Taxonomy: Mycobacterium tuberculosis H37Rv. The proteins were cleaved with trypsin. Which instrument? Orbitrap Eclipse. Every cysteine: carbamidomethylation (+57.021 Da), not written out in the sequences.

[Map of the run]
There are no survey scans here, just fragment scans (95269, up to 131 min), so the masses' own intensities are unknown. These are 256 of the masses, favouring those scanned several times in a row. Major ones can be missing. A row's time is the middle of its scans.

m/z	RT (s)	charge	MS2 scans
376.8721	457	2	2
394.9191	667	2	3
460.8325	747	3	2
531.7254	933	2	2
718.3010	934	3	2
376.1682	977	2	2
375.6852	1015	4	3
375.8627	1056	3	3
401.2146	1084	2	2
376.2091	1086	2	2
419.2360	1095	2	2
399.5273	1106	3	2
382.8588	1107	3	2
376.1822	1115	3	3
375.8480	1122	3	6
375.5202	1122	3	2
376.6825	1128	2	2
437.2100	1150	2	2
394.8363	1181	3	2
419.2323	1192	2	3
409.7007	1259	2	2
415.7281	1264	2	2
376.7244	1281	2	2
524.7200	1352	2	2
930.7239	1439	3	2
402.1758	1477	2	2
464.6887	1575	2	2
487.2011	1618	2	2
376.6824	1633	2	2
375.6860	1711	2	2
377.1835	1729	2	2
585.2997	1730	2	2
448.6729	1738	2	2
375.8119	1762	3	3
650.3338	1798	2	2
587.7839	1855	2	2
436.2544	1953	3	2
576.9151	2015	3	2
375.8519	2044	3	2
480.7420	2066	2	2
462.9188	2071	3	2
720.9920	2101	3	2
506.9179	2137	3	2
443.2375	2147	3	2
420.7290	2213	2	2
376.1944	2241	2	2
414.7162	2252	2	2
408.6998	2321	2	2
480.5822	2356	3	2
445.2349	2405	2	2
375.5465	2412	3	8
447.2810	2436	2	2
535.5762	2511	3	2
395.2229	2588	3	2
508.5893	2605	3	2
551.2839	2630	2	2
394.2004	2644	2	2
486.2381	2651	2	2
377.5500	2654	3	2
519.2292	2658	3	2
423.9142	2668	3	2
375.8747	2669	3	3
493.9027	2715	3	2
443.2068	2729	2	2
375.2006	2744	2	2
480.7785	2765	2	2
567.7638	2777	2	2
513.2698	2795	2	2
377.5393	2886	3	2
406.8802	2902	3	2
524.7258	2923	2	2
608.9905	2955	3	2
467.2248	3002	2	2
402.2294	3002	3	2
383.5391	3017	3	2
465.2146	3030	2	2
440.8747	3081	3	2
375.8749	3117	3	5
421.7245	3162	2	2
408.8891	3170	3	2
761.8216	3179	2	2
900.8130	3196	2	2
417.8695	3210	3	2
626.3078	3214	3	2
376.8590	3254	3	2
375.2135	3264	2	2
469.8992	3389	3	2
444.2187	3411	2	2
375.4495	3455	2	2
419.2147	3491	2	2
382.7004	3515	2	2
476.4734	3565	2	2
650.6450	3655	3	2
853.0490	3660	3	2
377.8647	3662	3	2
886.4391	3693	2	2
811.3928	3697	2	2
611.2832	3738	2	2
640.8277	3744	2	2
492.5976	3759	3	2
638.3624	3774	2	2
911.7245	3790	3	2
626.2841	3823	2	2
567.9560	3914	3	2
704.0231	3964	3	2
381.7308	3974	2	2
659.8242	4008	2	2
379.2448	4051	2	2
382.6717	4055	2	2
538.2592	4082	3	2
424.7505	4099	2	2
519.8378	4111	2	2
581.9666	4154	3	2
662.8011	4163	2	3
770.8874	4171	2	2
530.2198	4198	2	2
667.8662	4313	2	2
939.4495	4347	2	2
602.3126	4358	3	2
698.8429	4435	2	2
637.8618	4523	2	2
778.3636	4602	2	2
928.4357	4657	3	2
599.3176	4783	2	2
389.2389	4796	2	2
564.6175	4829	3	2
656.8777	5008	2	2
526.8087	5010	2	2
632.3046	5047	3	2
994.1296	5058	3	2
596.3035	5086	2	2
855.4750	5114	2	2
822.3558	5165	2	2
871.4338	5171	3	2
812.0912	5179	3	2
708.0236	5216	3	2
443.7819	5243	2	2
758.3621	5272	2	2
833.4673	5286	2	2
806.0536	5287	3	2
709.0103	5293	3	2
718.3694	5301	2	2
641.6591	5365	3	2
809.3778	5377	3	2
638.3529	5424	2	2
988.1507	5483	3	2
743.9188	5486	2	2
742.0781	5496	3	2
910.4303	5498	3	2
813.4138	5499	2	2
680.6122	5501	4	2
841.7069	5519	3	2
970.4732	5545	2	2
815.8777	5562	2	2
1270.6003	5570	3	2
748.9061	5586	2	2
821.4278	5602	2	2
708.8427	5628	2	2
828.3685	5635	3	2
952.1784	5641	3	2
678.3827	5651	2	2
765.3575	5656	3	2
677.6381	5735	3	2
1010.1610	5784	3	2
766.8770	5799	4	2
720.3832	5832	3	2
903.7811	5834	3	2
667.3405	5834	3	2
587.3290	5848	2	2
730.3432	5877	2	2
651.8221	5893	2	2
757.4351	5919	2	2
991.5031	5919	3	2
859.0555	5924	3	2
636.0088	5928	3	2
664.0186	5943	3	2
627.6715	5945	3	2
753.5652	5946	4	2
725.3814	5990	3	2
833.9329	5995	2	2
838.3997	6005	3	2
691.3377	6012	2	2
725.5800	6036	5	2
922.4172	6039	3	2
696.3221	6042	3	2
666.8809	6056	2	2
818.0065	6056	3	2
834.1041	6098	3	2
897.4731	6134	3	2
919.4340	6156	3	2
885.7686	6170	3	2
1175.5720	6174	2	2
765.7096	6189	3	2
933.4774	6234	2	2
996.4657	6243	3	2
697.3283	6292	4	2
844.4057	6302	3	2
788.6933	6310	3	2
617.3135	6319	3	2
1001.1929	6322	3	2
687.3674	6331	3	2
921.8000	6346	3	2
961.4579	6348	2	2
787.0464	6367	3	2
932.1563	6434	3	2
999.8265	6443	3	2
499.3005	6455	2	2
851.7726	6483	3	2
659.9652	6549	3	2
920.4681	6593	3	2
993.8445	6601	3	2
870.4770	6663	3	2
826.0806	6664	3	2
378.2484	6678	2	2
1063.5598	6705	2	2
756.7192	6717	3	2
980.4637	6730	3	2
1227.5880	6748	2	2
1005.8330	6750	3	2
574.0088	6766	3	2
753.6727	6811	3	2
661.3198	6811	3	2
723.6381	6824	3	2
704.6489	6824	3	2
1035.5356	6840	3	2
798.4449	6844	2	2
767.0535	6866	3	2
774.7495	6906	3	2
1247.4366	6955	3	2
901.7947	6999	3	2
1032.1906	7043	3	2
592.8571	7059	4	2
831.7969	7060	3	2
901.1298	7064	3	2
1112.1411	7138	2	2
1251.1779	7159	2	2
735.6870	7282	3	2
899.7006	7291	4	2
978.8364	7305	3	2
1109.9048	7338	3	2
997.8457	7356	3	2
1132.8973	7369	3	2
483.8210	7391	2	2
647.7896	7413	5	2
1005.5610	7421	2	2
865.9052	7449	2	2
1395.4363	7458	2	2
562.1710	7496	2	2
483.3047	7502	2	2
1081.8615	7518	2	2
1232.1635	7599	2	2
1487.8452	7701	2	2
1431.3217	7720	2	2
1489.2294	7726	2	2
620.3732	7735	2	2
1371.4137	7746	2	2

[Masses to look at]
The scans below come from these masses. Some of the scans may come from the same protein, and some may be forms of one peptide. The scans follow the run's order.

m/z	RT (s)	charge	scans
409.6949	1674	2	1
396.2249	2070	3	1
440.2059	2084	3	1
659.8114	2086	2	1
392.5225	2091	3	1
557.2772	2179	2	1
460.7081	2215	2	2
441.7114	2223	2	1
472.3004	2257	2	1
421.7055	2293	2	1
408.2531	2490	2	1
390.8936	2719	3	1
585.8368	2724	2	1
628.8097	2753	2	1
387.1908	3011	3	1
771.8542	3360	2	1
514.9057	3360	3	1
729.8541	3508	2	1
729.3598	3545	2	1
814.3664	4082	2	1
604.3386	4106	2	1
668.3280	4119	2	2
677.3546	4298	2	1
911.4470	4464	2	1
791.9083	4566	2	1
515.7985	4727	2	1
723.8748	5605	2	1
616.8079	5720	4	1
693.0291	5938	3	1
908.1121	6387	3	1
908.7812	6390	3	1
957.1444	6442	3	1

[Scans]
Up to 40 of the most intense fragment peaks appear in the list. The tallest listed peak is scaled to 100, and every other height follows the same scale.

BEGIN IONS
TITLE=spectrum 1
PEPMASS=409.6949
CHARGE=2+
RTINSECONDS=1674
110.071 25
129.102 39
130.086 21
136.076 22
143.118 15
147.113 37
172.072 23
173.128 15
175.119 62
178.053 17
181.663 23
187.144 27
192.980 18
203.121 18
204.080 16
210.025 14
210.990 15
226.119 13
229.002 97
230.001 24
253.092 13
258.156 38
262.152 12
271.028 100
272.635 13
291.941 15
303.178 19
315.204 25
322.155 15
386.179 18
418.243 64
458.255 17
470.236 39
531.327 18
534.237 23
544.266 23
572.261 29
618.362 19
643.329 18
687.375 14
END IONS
Leading candidate: NGIPDM[+15.9949]R (90%)
Matched peaks: 172.072 b2, 175.119 y1, 258.156 y2-CH4SO, 322.155 y2, 470.236 y4-CH4SO, 534.237 y4

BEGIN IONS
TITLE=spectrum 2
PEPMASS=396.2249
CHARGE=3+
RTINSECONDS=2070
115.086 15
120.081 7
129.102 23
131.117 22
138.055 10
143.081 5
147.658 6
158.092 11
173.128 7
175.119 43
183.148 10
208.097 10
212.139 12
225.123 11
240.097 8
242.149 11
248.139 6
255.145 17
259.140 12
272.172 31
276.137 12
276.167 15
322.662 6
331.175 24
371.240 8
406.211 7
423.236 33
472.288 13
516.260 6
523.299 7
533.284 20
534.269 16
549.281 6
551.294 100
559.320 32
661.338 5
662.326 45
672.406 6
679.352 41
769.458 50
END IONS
Leading candidate: AAM[+15.9949]KPISTVPR (99%)
Matched peaks: 115.086 a2, 143.081 b2, 158.092 y1-NH3, 175.119 y1, 255.145 y2-NH3, 272.172 y2, 371.240 y3, 472.288 y4, 559.320 y5, 672.406 y6, 769.458 y7

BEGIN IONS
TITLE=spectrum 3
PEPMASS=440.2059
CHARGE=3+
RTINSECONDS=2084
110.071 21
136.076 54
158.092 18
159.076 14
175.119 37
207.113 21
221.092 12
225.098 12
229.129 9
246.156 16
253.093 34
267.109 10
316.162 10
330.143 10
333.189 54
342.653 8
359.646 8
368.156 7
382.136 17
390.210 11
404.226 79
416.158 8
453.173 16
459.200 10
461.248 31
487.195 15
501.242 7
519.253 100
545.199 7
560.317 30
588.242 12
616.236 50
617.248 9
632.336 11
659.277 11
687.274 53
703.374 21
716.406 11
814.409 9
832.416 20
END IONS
Leading candidate: AYDHEAIDASAR (99%)
Matched peaks: 110.071 imm. H, 136.076 imm. Y, 158.092 y1-NH3, 159.076 int. AS, 175.119 y1, 207.113 a2, 225.098 int. DH-CO, 229.129 y2-NH3, 246.156 y2, 253.093 int. DH, 267.109 int. HE, 316.162 y3-NH3, 333.189 y3, 382.136 int. DHE, 404.226 y4, 416.158 int. YDH, 453.173 int. DHEA, 459.200 a4, 487.195 b4, 501.242 y5-H2O, 519.253 y5, 545.199 int. YDHE, 588.242 a5, 616.236 b5, 632.336 y6, 659.277 a6, 687.274 b6, 703.374 y7, 814.409 y8-H2O, 832.416 y8

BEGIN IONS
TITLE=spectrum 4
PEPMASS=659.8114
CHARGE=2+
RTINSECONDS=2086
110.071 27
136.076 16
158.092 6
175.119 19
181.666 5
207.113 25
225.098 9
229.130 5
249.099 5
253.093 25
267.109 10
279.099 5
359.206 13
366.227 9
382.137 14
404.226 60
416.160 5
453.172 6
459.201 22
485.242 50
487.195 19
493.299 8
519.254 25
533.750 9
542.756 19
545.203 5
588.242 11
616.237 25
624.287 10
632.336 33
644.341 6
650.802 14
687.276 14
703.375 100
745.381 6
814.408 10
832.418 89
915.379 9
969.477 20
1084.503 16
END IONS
Same neutral mass as scan 3, at another charge and at about the same time. Shared peaks include scan 3's b5, b6, y1, y4, y5, y6, y7 and y8.
Leading candidate: AYDHEAIDASAR (90%)
Matched peaks: 110.071 imm. H, 136.076 imm. Y, 158.092 y1-NH3, 175.119 y1, 207.113 a2, 225.098 int. DH-CO, 229.130 y2-NH3, 249.099 int. HE-H2O, 253.093 int. DH, 267.109 int. HE, 279.099 int. YD, 382.137 int. DHE, 404.226 y4, 416.160 int. YDH, 453.172 int. DHEA, 459.201 a4, 485.242 y9^2, 487.195 b4, 519.254 y5, 533.750 y10-H2O^2, 542.756 y10^2, 545.203 int. YDHE, 588.242 a5, 616.237 b5, 624.287 y11^2, 632.336 y6, 650.802 precursor-H2O^2, 687.276 b6, 703.375 y7, 814.408 y8-H2O, 832.418 y8, 915.379 b8, 969.477 y9, 1084.503 y10

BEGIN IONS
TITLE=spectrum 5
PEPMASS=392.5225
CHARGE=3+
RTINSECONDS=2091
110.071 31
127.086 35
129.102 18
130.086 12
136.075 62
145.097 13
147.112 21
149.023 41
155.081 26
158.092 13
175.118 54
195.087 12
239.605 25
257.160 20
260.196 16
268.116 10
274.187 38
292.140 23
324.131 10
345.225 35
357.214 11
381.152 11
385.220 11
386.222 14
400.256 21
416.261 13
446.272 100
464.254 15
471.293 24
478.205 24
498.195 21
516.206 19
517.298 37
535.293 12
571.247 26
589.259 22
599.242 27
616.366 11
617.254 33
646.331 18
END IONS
Leading candidate: PGHADYAGM[+15.9949]LK (99%)
Matched peaks: 110.071 imm. H, 127.086 a2, 129.102 y1-H2O, 130.086 y1-NH3, 136.075 imm. Y, 147.112 y1, 155.081 b2, 239.605 b5^2, 260.196 y2, 292.140 b3, 324.131 int. HAD, 381.152 int. GHAD, 400.256 y4-CH4SO, 464.254 y4, 471.293 y5-CH4SO, 478.205 b5, 535.293 y5

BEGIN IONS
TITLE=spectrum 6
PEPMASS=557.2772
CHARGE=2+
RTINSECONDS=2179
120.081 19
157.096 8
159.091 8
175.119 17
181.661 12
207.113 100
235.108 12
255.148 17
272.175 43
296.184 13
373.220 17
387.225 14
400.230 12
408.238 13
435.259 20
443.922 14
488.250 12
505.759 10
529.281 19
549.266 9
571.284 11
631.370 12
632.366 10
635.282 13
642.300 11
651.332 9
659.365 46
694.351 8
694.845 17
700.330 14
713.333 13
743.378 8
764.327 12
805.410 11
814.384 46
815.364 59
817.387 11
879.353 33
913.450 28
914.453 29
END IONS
Leading candidate: WITAGESHGR (99%)
Matched peaks: 159.091 imm. W, 175.119 y1, 272.175 a2, 373.220 a3, 529.281 b5, 642.300 y6, 713.333 y7, 814.384 y8
Looks chimeric with: SFDEM[+15.9949]DTPR (2+, m/z 557.23): 235.108 b2, 488.250 y4, 635.282 y5, 764.327 y6, 879.353 y7

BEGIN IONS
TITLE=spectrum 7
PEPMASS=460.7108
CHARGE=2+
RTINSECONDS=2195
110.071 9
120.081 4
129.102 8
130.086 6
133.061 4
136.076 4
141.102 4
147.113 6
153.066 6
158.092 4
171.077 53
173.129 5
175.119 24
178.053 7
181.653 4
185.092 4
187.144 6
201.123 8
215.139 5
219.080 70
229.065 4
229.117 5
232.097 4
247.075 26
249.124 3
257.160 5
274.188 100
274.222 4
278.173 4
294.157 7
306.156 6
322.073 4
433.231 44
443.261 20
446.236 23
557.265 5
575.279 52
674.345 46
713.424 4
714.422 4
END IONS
Leading candidate: DMVEGDVR (99%)
Matched peaks: 158.092 y1-NH3, 175.119 y1, 201.123 int. VE-CO, 219.080 a2, 229.065 b2-H2O, 229.117 int. VE, 247.075 b2, 257.160 y2-NH3, 274.188 y2, 446.236 y4, 557.265 y5-H2O, 575.279 y5, 674.345 y6

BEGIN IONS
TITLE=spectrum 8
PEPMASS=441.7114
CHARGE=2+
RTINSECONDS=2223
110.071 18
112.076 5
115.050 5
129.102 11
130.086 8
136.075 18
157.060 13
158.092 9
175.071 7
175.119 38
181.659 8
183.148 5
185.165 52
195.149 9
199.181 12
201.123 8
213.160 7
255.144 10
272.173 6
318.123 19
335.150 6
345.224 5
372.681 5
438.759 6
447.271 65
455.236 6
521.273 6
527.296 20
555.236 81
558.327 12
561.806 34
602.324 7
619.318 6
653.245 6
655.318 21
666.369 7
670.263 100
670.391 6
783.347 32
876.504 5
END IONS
Leading candidate: VLDGYCR (99%)
Matched peaks: 136.075 imm. Y, 158.092 y1-NH3, 175.119 y1, 185.165 a2, 195.149 b2-H2O, 213.160 b2, 318.123 y2-NH3, 335.150 y2, 555.236 y4, 670.263 y5, 783.347 y6

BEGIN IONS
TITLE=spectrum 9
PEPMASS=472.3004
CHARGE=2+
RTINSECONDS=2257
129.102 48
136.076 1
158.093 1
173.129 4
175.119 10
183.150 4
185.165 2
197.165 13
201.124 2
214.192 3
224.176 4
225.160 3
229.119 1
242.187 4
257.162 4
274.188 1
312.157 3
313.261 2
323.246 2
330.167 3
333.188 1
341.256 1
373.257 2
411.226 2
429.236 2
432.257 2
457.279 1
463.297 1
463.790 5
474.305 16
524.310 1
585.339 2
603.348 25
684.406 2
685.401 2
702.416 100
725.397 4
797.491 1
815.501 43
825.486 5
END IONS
Leading candidate: KIVETVVR (99%)
Matched peaks: 158.093 y1-NH3, 173.129 int. TV-CO, 175.119 y1, 201.124 int. TV, 214.192 a2, 224.176 b2-H2O, 225.160 b2-NH3, 229.119 int. VE, 242.187 b2, 257.162 y2-NH3, 274.188 y2, 312.157 int. VET-H2O, 313.261 a3, 323.246 b3-H2O, 330.167 int. VET, 341.256 b3, 373.257 y3, 429.236 int. VETV, 457.279 y4-NH3, 463.297 precursor-H2O^2, 463.790 precursor-NH3^2, 474.305 y4, 585.339 y5-H2O, 603.348 y5, 684.406 y6-H2O, 702.416 y6, 797.491 y7-H2O, 815.501 y7

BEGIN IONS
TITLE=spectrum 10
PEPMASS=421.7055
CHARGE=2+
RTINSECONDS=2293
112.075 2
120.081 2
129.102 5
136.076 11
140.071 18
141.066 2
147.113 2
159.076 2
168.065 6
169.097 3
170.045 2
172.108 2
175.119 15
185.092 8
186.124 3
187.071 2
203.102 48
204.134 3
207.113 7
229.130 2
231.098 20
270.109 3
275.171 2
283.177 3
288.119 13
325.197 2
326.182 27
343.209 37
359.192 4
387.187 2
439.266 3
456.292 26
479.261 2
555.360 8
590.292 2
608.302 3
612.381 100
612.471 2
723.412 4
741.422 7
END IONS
Leading candidate: AYEGFAGK (90%)
Matched peaks: 120.081 imm. F, 129.102 y1-H2O, 136.076 imm. Y, 147.113 y1, 186.124 y2-H2O, 204.134 y2, 207.113 a2, 275.171 y3, 479.261 y5, 590.292 y6-H2O, 608.302 y6
Looks chimeric with: TEGVIPAR (2+, m/z 421.74): 175.119 y1, 231.098 b2, 288.119 b3, 343.209 y3, 387.187 b4, 456.292 y4, 555.360 y5, 612.381 y6, 741.422 y7

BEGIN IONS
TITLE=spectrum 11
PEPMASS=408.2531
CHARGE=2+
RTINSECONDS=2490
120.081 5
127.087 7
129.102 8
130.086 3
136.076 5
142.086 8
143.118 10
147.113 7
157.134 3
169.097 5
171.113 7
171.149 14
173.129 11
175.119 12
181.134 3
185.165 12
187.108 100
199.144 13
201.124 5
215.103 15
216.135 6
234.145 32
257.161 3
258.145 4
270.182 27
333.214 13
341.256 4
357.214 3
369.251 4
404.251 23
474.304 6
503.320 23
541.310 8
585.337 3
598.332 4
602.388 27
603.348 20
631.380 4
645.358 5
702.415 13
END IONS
Compared with scan 9, the neutral mass is about 128.09 Da lighter. The peaks in common include that scan's y1, y4, y5 and y6.
Leading candidate: IVETVVR (90%)
Matched peaks: 175.119 y1, 185.165 a2, 257.161 y2-NH3, 474.304 y4, 585.337 y5-H2O, 603.348 y5, 702.415 y6
Looks chimeric with: DVVVAVSK (2+, m/z 408.74): 147.113 y1, 215.103 b2, 234.145 y2, 333.214 y3, 404.251 y4, 503.320 y5, 602.388 y6

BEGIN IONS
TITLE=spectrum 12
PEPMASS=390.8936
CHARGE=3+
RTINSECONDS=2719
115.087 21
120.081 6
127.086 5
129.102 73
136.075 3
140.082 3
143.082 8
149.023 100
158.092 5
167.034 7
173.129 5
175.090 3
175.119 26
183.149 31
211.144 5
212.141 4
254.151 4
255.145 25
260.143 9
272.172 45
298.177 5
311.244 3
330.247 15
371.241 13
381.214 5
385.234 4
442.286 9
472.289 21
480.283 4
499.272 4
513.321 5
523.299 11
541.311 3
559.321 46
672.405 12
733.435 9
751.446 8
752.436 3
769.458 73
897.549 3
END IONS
Against scan 2, this peptide measures about 15.99 Da lighter. Recurring here: that scan's b2, y1, y2, y3, y4, y5, y6 and y7.
Leading candidate: AAMKPISTVPR (99%)
Matched peaks: 115.087 a2, 143.082 b2, 158.092 y1-NH3, 175.119 y1, 183.149 int. PI-CO, 211.144 int. PI, 255.145 y2-NH3, 260.143 int. MK, 272.172 y2, 298.177 int. PIS, 371.241 y3, 385.234 y7^2, 472.289 y4, 499.272 b5, 541.311 y5-H2O, 559.321 y5, 672.405 y6, 751.446 y7-H2O, 752.436 y7-NH3, 769.458 y7, 897.549 y8

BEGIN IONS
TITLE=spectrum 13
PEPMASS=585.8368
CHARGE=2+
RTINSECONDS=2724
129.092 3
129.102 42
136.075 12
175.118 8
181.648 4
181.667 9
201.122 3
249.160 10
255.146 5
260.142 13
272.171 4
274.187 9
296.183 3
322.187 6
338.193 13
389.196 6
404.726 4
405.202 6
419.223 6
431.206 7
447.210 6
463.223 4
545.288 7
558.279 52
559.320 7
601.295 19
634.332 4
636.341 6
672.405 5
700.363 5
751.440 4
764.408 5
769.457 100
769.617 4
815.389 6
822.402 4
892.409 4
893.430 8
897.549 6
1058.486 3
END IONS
The same neutral mass as scan 12, at another charge and at about the same time. Shared peaks include that scan's y1, y2, y5, y6, y7 and y8.
Leading candidate: AAMKPISTVPR (99%)
Matched peaks: 175.118 y1, 255.146 y2-NH3, 272.171 y2, 559.320 y5, 672.405 y6, 751.440 y7-H2O, 769.457 y7, 897.549 y8

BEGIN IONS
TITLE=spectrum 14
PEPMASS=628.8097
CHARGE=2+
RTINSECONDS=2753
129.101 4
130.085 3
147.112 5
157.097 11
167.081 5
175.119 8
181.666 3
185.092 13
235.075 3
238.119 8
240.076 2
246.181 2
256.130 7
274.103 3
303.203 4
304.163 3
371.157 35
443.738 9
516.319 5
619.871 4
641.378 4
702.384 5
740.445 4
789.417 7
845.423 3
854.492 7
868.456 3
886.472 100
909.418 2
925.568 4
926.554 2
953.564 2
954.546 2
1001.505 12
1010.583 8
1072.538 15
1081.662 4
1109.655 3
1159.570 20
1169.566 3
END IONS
Leading candidate: PSADPSGELVER (99%)
Matched peaks: 157.097 a2, 167.081 b2-H2O, 175.119 y1, 185.092 b2, 238.119 b3-H2O, 256.130 b3, 274.103 int. SAD, 304.163 y2, 371.157 b4, 443.738 y8^2, 516.319 y4, 702.384 y6, 789.417 y7, 868.456 y8-H2O, 886.472 y8, 1001.505 y9, 1072.538 y10, 1159.570 y11

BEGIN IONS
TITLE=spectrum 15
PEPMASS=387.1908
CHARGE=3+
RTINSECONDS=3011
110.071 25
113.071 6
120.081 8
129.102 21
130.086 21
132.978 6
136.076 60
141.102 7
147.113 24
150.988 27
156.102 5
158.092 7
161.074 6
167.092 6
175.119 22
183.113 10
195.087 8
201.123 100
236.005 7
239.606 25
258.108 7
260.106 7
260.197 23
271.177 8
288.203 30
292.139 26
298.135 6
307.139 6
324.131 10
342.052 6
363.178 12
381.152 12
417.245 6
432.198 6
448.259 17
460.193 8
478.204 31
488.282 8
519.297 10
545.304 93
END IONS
Relative to scan 5, this peptide measures about 16.00 Da lighter. The peaks in common include scan 5's b3, b5, b5^2, y1 and y2. Moved by the same mass: scan 5's y4 to 448.259, y5 to 519.297.
Leading candidate: PGHADYAGMLK (99%)
Matched peaks: 110.071 imm. H, 129.102 y1-H2O, 130.086 y1-NH3, 136.076 imm. Y, 147.113 y1, 239.606 b5^2, 260.106 int. AGM, 260.197 y2, 292.139 b3, 324.131 int. HAD, 363.178 b4, 381.152 int. GHAD, 448.259 y4, 460.193 b5-H2O, 478.204 b5, 519.297 y5

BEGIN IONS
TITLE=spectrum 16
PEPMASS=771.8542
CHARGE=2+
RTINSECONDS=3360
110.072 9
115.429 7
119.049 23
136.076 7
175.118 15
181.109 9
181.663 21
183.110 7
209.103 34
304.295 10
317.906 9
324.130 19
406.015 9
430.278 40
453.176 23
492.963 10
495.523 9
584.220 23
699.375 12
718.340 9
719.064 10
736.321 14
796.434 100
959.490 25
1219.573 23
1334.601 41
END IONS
Leading candidate: AHDEMYPGPDGVVR (99%)
Matched peaks: 110.072 imm. H, 136.076 imm. Y, 175.118 y1, 181.109 a2, 209.103 b2, 324.130 b3, 430.278 y4, 453.176 b4, 584.220 b5, 699.375 y7, 736.321 y13^2, 796.434 y8, 959.490 y9, 1219.573 y11, 1334.601 y12

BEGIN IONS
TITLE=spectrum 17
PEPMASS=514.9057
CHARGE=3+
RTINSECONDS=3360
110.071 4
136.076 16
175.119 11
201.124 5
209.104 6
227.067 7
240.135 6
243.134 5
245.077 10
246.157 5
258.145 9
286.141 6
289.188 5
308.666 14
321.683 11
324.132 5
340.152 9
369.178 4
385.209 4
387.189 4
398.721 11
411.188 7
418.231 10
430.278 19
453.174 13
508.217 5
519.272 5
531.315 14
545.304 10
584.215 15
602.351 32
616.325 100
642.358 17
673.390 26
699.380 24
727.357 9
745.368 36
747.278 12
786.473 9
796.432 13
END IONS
Same neutral mass as scan 16, in a different charge state and at about the same time. Recurring here: that scan's b2, b3, b4, b5, y1, y4, y7 and y8.
Leading candidate: AHDEMYPGPDGVVR (99%)
Matched peaks: 110.071 imm. H, 136.076 imm. Y, 175.119 y1, 209.104 b2, 321.683 y6^2, 324.132 b3, 369.178 int. PDGV, 398.721 y8^2, 430.278 y4, 453.174 b4, 545.304 y5, 584.215 b5, 642.358 y6, 699.380 y7, 747.278 b6, 796.432 y8
Looks chimeric with: EDLAAIEAAK (2+, m/z 515.77): 245.077 b2, 289.188 y3, 418.231 y4, 531.315 y5, 602.351 y6, 673.390 y7, 786.473 y8

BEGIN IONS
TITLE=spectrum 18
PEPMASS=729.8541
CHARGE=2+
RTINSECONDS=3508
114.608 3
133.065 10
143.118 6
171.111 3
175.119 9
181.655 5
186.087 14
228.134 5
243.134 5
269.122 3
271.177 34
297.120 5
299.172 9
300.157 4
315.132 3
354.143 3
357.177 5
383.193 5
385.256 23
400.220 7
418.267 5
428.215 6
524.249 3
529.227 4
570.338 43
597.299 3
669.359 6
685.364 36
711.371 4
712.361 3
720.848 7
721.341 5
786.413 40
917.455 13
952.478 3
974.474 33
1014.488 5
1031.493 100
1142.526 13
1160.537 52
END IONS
Leading candidate: AGGLEGGMTN[+0.9840]GQPLR (99%)
Matched peaks: 143.118 int. GL-CO, 171.111 int. GL, 175.119 y1, 186.087 b3, 228.134 int. GGL, 243.134 int. LE, 271.177 y2-NH3, 299.172 b4, 300.157 int. GLE, 357.177 int. GGLE, 385.256 y3, 400.220 a5, 428.215 b5, 524.249 b7-H2O, 570.338 y5, 685.364 y6, 720.848 precursor-H2O^2, 721.341 precursor-NH3^2, 786.413 y7, 917.455 y8, 974.474 y9, 1031.493 y10, 1142.526 y11-H2O, 1160.537 y11

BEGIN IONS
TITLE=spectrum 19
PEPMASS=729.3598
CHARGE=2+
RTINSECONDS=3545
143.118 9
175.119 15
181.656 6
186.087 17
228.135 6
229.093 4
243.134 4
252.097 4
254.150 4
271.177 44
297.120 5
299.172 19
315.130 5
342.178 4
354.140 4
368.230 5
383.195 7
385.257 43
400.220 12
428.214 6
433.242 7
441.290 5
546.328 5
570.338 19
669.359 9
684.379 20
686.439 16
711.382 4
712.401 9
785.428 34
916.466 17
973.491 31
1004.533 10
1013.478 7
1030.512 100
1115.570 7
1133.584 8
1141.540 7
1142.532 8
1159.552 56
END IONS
Compared with scan 18, this peptide measures about 0.99 Da lighter. Shared peaks include scan 18's b3, b4, b5, y1, y3 and y5. Moved by the same mass: that scan's y6 to 684.379, y7 to 785.428, y8 to 916.466, y9 to 973.491, y10 to 1030.512.
Leading candidate: AGGLEGGMTNGQPLR (99%)
Matched peaks: 175.119 y1, 186.087 b3, 228.135 int. GGL, 243.134 int. LE, 271.177 y2-NH3, 299.172 b4, 368.230 y3-NH3, 385.257 y3, 400.220 a5, 428.214 b5, 570.338 y5, 684.379 y6, 785.428 y7, 916.466 y8, 973.491 y9, 1013.478 y10-NH3, 1030.512 y10, 1141.540 y11-H2O, 1142.532 y11-NH3, 1159.552 y11

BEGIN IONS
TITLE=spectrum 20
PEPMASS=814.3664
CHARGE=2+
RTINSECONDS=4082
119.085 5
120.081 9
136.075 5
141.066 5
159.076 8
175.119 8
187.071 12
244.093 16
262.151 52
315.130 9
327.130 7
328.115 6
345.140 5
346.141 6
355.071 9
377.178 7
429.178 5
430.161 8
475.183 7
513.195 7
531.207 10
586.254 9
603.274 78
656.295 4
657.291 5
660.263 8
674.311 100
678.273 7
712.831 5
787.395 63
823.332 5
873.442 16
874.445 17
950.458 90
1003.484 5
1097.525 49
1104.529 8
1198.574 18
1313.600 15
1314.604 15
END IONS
Leading candidate: GEQDTFYIAPEDSR (99%)
Matched peaks: 120.081 imm. F, 136.075 imm. Y, 159.076 a2, 175.119 y1, 187.071 b2, 244.093 int. QD, 262.151 y2, 315.130 b3, 327.130 int. QDT-H2O, 345.140 int. QDT, 377.178 y3, 430.161 b4, 513.195 b5-H2O, 531.207 b5, 603.274 y5, 656.295 y6-H2O, 660.263 b6-H2O, 674.311 y6, 678.273 b6, 787.395 y7, 823.332 b7-H2O, 950.458 y8, 1097.525 y9, 1198.574 y10, 1313.600 y11, 1314.604 y11 13C

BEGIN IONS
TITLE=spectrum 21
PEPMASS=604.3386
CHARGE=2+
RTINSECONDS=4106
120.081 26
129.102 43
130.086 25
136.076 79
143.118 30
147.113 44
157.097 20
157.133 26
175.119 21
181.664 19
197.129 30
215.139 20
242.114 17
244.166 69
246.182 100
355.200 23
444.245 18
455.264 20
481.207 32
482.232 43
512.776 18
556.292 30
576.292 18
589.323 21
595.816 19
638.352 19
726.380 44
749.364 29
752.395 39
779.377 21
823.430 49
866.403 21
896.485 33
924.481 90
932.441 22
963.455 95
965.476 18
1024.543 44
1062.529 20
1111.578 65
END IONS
Leading candidate: GLITANGGYLTK (90%)
Matched peaks: 129.102 y1-H2O, 130.086 y1-NH3, 136.076 imm. Y, 143.118 a2, 147.113 y1, 638.352 y6, 752.395 y7, 823.430 y8, 924.481 y9

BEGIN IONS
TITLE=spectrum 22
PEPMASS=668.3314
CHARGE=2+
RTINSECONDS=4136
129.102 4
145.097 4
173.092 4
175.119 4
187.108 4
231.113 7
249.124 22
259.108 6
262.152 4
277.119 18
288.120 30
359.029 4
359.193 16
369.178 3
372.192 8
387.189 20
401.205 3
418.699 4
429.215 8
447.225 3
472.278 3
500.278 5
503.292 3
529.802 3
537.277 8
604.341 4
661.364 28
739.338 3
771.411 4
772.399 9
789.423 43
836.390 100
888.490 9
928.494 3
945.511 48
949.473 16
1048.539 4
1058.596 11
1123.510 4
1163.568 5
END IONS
Leading candidate: TADVIPSDFAGSR (99%)
Matched peaks: 145.097 a2, 173.092 b2, 175.119 y1, 262.152 y2, 288.120 b3, 359.193 a4, 369.178 b4-H2O, 387.189 b4, 418.699 y8^2, 537.277 y5, 739.338 y7, 836.390 y8, 949.473 y9, 1048.539 y10, 1163.568 y11
Looks chimeric with: EFIGVQGTQLSR (2+, m/z 667.86): 277.119 b2, 447.225 b4, 503.292 y4, 604.341 y5, 661.364 y6, 789.423 y7, 888.490 y8, 945.511 y9, 1058.596 y10

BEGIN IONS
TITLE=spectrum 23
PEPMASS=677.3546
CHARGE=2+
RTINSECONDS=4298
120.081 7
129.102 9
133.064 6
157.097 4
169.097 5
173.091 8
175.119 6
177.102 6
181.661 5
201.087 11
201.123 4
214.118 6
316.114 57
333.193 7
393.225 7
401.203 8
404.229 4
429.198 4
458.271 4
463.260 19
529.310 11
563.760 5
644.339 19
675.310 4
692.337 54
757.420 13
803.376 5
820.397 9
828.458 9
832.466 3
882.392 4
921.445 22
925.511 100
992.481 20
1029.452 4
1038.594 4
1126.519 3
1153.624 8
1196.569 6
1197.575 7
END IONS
Leading candidate: AEDLPAIDASPVR (99%)
Matched peaks: 169.097 int. PA, 173.091 a2, 175.119 y1, 201.087 b2, 316.114 b3, 401.203 a4, 429.198 b4, 458.271 y4, 463.260 y9^2, 529.310 y5, 644.339 y6, 757.420 y7, 828.458 y8, 925.511 y9, 1038.594 y10, 1153.624 y11
Looks chimeric with: GVGFATQPSDAFR (2+, m/z 676.83): 157.097 b2, 214.118 b3, 393.225 y3, 692.337 y6, 820.397 y7, 921.445 y8, 992.481 y9, 1196.569 y11

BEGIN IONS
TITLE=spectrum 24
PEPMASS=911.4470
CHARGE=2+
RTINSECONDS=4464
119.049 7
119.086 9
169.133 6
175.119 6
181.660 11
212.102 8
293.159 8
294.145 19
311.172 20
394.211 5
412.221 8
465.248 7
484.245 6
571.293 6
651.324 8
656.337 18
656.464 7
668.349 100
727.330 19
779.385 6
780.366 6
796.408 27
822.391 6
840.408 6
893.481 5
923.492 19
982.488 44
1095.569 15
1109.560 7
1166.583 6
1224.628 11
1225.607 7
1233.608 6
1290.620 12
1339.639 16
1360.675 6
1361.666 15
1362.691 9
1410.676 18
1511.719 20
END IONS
Leading candidate: NPVTADEIWQPGPQNR (99%)
Matched peaks: 175.119 y1, 212.102 b2, 293.159 b3-H2O, 294.145 b3-NH3, 311.172 b3, 394.211 b4-H2O, 412.221 b4, 465.248 b5-H2O, 571.293 y5, 651.324 y6-NH3, 668.349 y6, 727.330 b7, 779.385 y7-NH3, 796.408 y7, 822.391 b8-H2O, 840.408 b8, 982.488 y8, 1095.569 y9, 1224.628 y10, 1233.608 b11-H2O, 1290.620 b12-H2O, 1339.639 y11, 1410.676 y12, 1511.719 y13

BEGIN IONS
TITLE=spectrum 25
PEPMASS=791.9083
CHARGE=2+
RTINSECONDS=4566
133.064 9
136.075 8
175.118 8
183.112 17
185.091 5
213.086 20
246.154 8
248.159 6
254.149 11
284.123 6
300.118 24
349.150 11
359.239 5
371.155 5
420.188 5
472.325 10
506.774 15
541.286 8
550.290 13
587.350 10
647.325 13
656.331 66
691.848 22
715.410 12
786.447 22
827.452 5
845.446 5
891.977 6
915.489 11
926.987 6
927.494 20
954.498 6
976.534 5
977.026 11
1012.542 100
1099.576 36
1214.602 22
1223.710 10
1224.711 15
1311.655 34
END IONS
Leading candidate: LSAPDSPEAQDLLAR (99%)
Matched peaks: 175.118 y1, 183.112 b2-H2O, 185.091 int. SP, 213.086 int. PD, 246.154 y2, 254.149 b3-H2O, 284.123 int. APD, 300.118 int. PDS, 359.239 y3, 371.155 int. SAPD, 472.325 y4, 506.774 y9^2, 541.286 y10-H2O^2, 550.290 y10^2, 587.350 y5, 647.325 y12-H2O^2, 656.331 y12^2, 691.848 y13^2, 715.410 y6, 786.447 y7, 915.489 y8, 1012.542 y9, 1099.576 y10, 1214.602 y11, 1311.655 y12

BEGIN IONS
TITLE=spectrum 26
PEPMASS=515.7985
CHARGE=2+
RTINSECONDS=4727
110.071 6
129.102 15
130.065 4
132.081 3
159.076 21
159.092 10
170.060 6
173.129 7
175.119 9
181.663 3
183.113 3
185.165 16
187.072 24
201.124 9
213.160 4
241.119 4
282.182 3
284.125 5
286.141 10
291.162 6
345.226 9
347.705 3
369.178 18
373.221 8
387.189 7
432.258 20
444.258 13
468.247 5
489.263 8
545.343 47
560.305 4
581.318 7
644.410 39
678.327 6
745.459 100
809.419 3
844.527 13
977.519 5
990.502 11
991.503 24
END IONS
Leading candidate: DAVTVLSGIR (99%)
Matched peaks: 159.076 a2, 173.129 int. VT-CO, 175.119 y1, 183.113 int. VT-H2O, 185.165 int. VL-CO, 187.072 b2, 201.124 int. VT, 213.160 int. VL, 286.141 b3, 345.226 y3, 369.178 b4-H2O, 387.189 b4, 432.258 y4, 468.247 b5-H2O, 545.343 y5, 644.410 y6, 745.459 y7, 844.527 y8
Looks chimeric with: WTNEHTAELPADLHAPTR (4+, m/z 515.51): 373.221 y3, 444.258 y4, 581.318 y5, 977.519 y9

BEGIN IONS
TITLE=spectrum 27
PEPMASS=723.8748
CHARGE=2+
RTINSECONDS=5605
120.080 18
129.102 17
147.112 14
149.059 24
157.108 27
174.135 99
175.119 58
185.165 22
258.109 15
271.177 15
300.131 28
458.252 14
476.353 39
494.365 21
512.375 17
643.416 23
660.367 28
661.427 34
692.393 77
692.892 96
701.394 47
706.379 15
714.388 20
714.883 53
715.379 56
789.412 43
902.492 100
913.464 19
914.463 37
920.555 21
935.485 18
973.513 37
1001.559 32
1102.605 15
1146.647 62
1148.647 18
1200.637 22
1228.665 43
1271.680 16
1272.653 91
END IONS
Leading candidate: AADSTVLEAVDSIR (99%)
Matched peaks: 157.108 y1-H2O, 175.119 y1, 258.109 b3, 271.177 y2-NH3, 660.367 y6, 789.412 y7, 902.492 y8, 1001.559 y9, 1102.605 y10

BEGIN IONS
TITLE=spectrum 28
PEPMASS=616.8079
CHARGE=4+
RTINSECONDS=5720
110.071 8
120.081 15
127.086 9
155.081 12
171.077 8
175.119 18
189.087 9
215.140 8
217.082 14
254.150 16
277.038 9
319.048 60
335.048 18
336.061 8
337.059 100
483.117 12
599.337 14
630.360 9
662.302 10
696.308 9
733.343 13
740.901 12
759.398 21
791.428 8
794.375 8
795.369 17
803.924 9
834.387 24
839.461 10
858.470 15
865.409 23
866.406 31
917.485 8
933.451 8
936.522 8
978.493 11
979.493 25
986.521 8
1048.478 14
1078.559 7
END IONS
Leading candidate: TDELDATHTPIFHQVEGLAVDR (90%)
Matched peaks: 110.071 imm. H, 120.081 imm. F, 175.119 y1, 189.087 a2, 217.082 b2, 630.360 y6, 740.901 y13^2, 759.398 y7, 791.428 y14^2, 795.369 b14-NH3^2, 858.470 y8, 986.521 y9

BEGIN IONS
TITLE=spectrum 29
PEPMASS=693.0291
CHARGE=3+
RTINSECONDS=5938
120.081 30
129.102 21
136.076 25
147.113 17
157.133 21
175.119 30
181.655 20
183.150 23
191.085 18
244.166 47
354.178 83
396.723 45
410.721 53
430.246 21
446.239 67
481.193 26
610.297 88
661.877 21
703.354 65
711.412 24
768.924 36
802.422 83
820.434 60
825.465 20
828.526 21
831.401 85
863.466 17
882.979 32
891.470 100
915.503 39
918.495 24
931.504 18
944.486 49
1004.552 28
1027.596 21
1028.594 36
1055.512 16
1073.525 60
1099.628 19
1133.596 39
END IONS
Leading candidate: HGSTLGGPIAIEIGNTEWPK (99%)
Matched peaks: 129.102 y1-H2O, 147.113 y1, 244.166 y2, 354.178 b8^2, 410.721 b9^2, 430.246 y3, 446.239 b10^2, 610.297 b7, 802.422 b9-H2O, 820.434 b9, 831.401 y7, 891.470 b10, 944.486 y8, 1004.552 b11, 1055.512 y9-H2O, 1073.525 y9, 1133.596 b12
Looks chimeric with: M[+15.9949]AMNDVETAALIVGGHTFGK (3+, m/z 693.34): 703.354 y7, 915.503 y9, 1028.594 y10, 1099.628 y11

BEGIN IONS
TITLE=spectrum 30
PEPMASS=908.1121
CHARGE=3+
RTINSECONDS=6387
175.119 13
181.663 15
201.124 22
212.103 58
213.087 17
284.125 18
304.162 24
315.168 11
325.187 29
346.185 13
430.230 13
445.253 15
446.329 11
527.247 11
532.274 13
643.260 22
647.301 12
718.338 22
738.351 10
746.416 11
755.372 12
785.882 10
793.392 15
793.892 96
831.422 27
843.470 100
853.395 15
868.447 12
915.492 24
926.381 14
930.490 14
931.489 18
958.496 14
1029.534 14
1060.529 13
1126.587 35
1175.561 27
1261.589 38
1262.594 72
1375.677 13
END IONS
Leading candidate: EVSWLEPLPDVTDDPADPSTIVGNR (90%)
Matched peaks: 175.119 y1, 201.124 a2, 284.125 int. DPA, 346.185 y3, 445.253 y4, 643.260 int. PDVTDD, 746.416 y7, 843.470 y8, 958.496 y9, 1029.534 y10, 1126.587 y11
Looks chimeric with: DIPNISDEVLADLDER (2+, m/z 907.44): 304.162 y2, 532.274 y4, 647.301 y5, 718.338 y6, 831.422 y7, 930.490 y8, 1261.589 y11

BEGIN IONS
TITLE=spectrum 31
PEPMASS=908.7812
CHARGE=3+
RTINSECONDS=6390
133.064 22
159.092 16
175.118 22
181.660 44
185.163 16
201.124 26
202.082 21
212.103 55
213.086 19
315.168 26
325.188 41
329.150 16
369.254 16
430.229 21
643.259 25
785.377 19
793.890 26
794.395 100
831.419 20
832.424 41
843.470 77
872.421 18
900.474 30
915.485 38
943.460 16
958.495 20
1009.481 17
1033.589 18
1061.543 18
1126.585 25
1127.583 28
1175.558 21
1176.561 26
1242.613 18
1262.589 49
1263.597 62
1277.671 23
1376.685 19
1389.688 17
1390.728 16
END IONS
Leading candidate: EVSWLEPLPDVTDDPADPSTIVGNR as its M+2 isotope (60%); anything else (40%)
Matched peaks: 159.092 imm. W, 175.118 y1, 201.124 a2, 843.470 y8, 958.495 y9, 1126.585 y11, 1127.583 y11 13C

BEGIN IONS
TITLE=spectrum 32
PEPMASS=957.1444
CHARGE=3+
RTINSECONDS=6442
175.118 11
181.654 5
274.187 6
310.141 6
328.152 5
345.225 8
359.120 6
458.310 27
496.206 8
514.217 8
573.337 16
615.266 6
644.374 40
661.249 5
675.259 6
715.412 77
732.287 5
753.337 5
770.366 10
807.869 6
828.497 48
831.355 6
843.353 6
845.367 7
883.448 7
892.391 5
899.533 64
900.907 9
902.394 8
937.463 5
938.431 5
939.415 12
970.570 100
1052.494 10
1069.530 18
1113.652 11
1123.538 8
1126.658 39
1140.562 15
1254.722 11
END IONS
Leading candidate: ADPTETNNLLAGDDSTQGVAAIAADLAVR (99%)
Matched peaks: 175.118 y1, 274.187 y2, 310.141 int. PTE-H2O, 328.152 int. PTE, 345.225 y3, 359.120 int. AGDD, 458.310 y4, 496.206 b5-H2O, 514.217 b5, 573.337 y5, 615.266 b6, 644.374 y6, 715.412 y7, 828.497 y8, 843.353 b8, 899.533 y9, 938.431 b9-H2O, 939.415 b9-NH3, 970.570 y10, 1052.494 b10-NH3, 1069.530 b10, 1123.538 b11-NH3, 1126.658 y12, 1140.562 b11, 1254.722 y13

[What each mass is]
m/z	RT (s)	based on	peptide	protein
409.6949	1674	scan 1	NGIPDM[+15.9949]R	pheS
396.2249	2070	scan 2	AAM[+15.9949]KPISTVPR	aroC
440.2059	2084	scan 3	AYDHEAIDASAR	rpsJ
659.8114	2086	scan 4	AYDHEAIDASAR	rpsJ
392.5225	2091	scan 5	PGHADYAGM[+15.9949]LK	aroC
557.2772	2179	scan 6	WITAGESHGR	aroC
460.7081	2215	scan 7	DMVEGDVR	pheS
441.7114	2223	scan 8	VLDGYCR	kshA
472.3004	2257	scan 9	KIVETVVR	rpsJ
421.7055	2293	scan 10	AYEGFAGK	sigG
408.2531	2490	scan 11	IVETVVR	rpsJ
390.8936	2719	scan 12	AAMKPISTVPR	aroC
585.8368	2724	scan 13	AAMKPISTVPR	aroC
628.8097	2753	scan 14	PSADPSGELVER	sigG
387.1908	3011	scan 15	PGHADYAGMLK	aroC
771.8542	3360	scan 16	AHDEMYPGPDGVVR	aroC
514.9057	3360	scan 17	AHDEMYPGPDGVVR	aroC
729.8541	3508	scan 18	AGGLEGGMTN[+0.9840]GQPLR	aroC
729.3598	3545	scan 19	AGGLEGGMTNGQPLR	aroC
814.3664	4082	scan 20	GEQDTFYIAPEDSR	pheS
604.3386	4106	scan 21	GLITANGGYLTK	Conserved protein (P95148)
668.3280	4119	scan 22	TADVIPSDFAGSR	atsG
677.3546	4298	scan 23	AEDLPAIDASPVR	aroC
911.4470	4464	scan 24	NPVTADEIWQPGPQNR	Conserved protein (P95148)
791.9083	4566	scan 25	LSAPDSPEAQDLLAR	sigG
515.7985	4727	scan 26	DAVTVLSGIR	aroC
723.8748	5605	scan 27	AADSTVLEAVDSIR	Conserved protein (P95148)
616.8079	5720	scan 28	TDELDATHTPIFHQVEGLAVDR	pheS
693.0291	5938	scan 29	HGSTLGGPIAIEIGNTEWPK	aroC
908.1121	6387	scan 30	EVSWLEPLPDVTDDPADPSTIVGNR	sigG
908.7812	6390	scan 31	EVSWLEPLPDVTDDPADPSTIVGNR as its M+2 isotope (uncertain)	sigG, if the peptide is right
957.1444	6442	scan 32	ADPTETNNLLAGDDSTQGVAAIAADLAVR	atsG

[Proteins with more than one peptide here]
- Scans 1, 7, 20 and 28: 4 peptides of Phenylalanine--tRNA ligase alpha subunit (pheS, P9WFU3). These scans cover residues 156-169, 202-223 and 318-332 of its 341 residues.
- Scans 2, 5, 6, 12, 13, 15, 16, 17, 18, 19, 23, 26 and 29: 8 peptides of Chorismate synthase (aroC, P9WPY1). These scans cover residues 4-13, 55-84, 113-123, 183-195, 277-290, 295-309 and 312-322 of its 401 residues.
- Scans 3, 4, 9 and 11: 3 peptides of Small ribosomal subunit protein uS10 (rpsJ, P9WH67). These scans cover residues 12-31 of its 101 residues.
- Scans 10, 14, 25 and 30: 4 peptides of ECF RNA polymerase sigma factor SigG (sigG, P9WGG5). These scans cover residues 97-104, 138-149, 151-175 and 243-257 of its 370 residues. Scan 31 may belong here too.
- Scans 21, 24 and 27: 3 peptides of Conserved protein (Rv1867, P95148). These scans cover residues 42-55, 213-228 and 380-391 of its 494 residues.
- Scans 22 and 32: 2 peptides of Probable sulfatase (atsG, Q6MX51). These scans cover residues 383-411 and 419-431 of its 465 residues.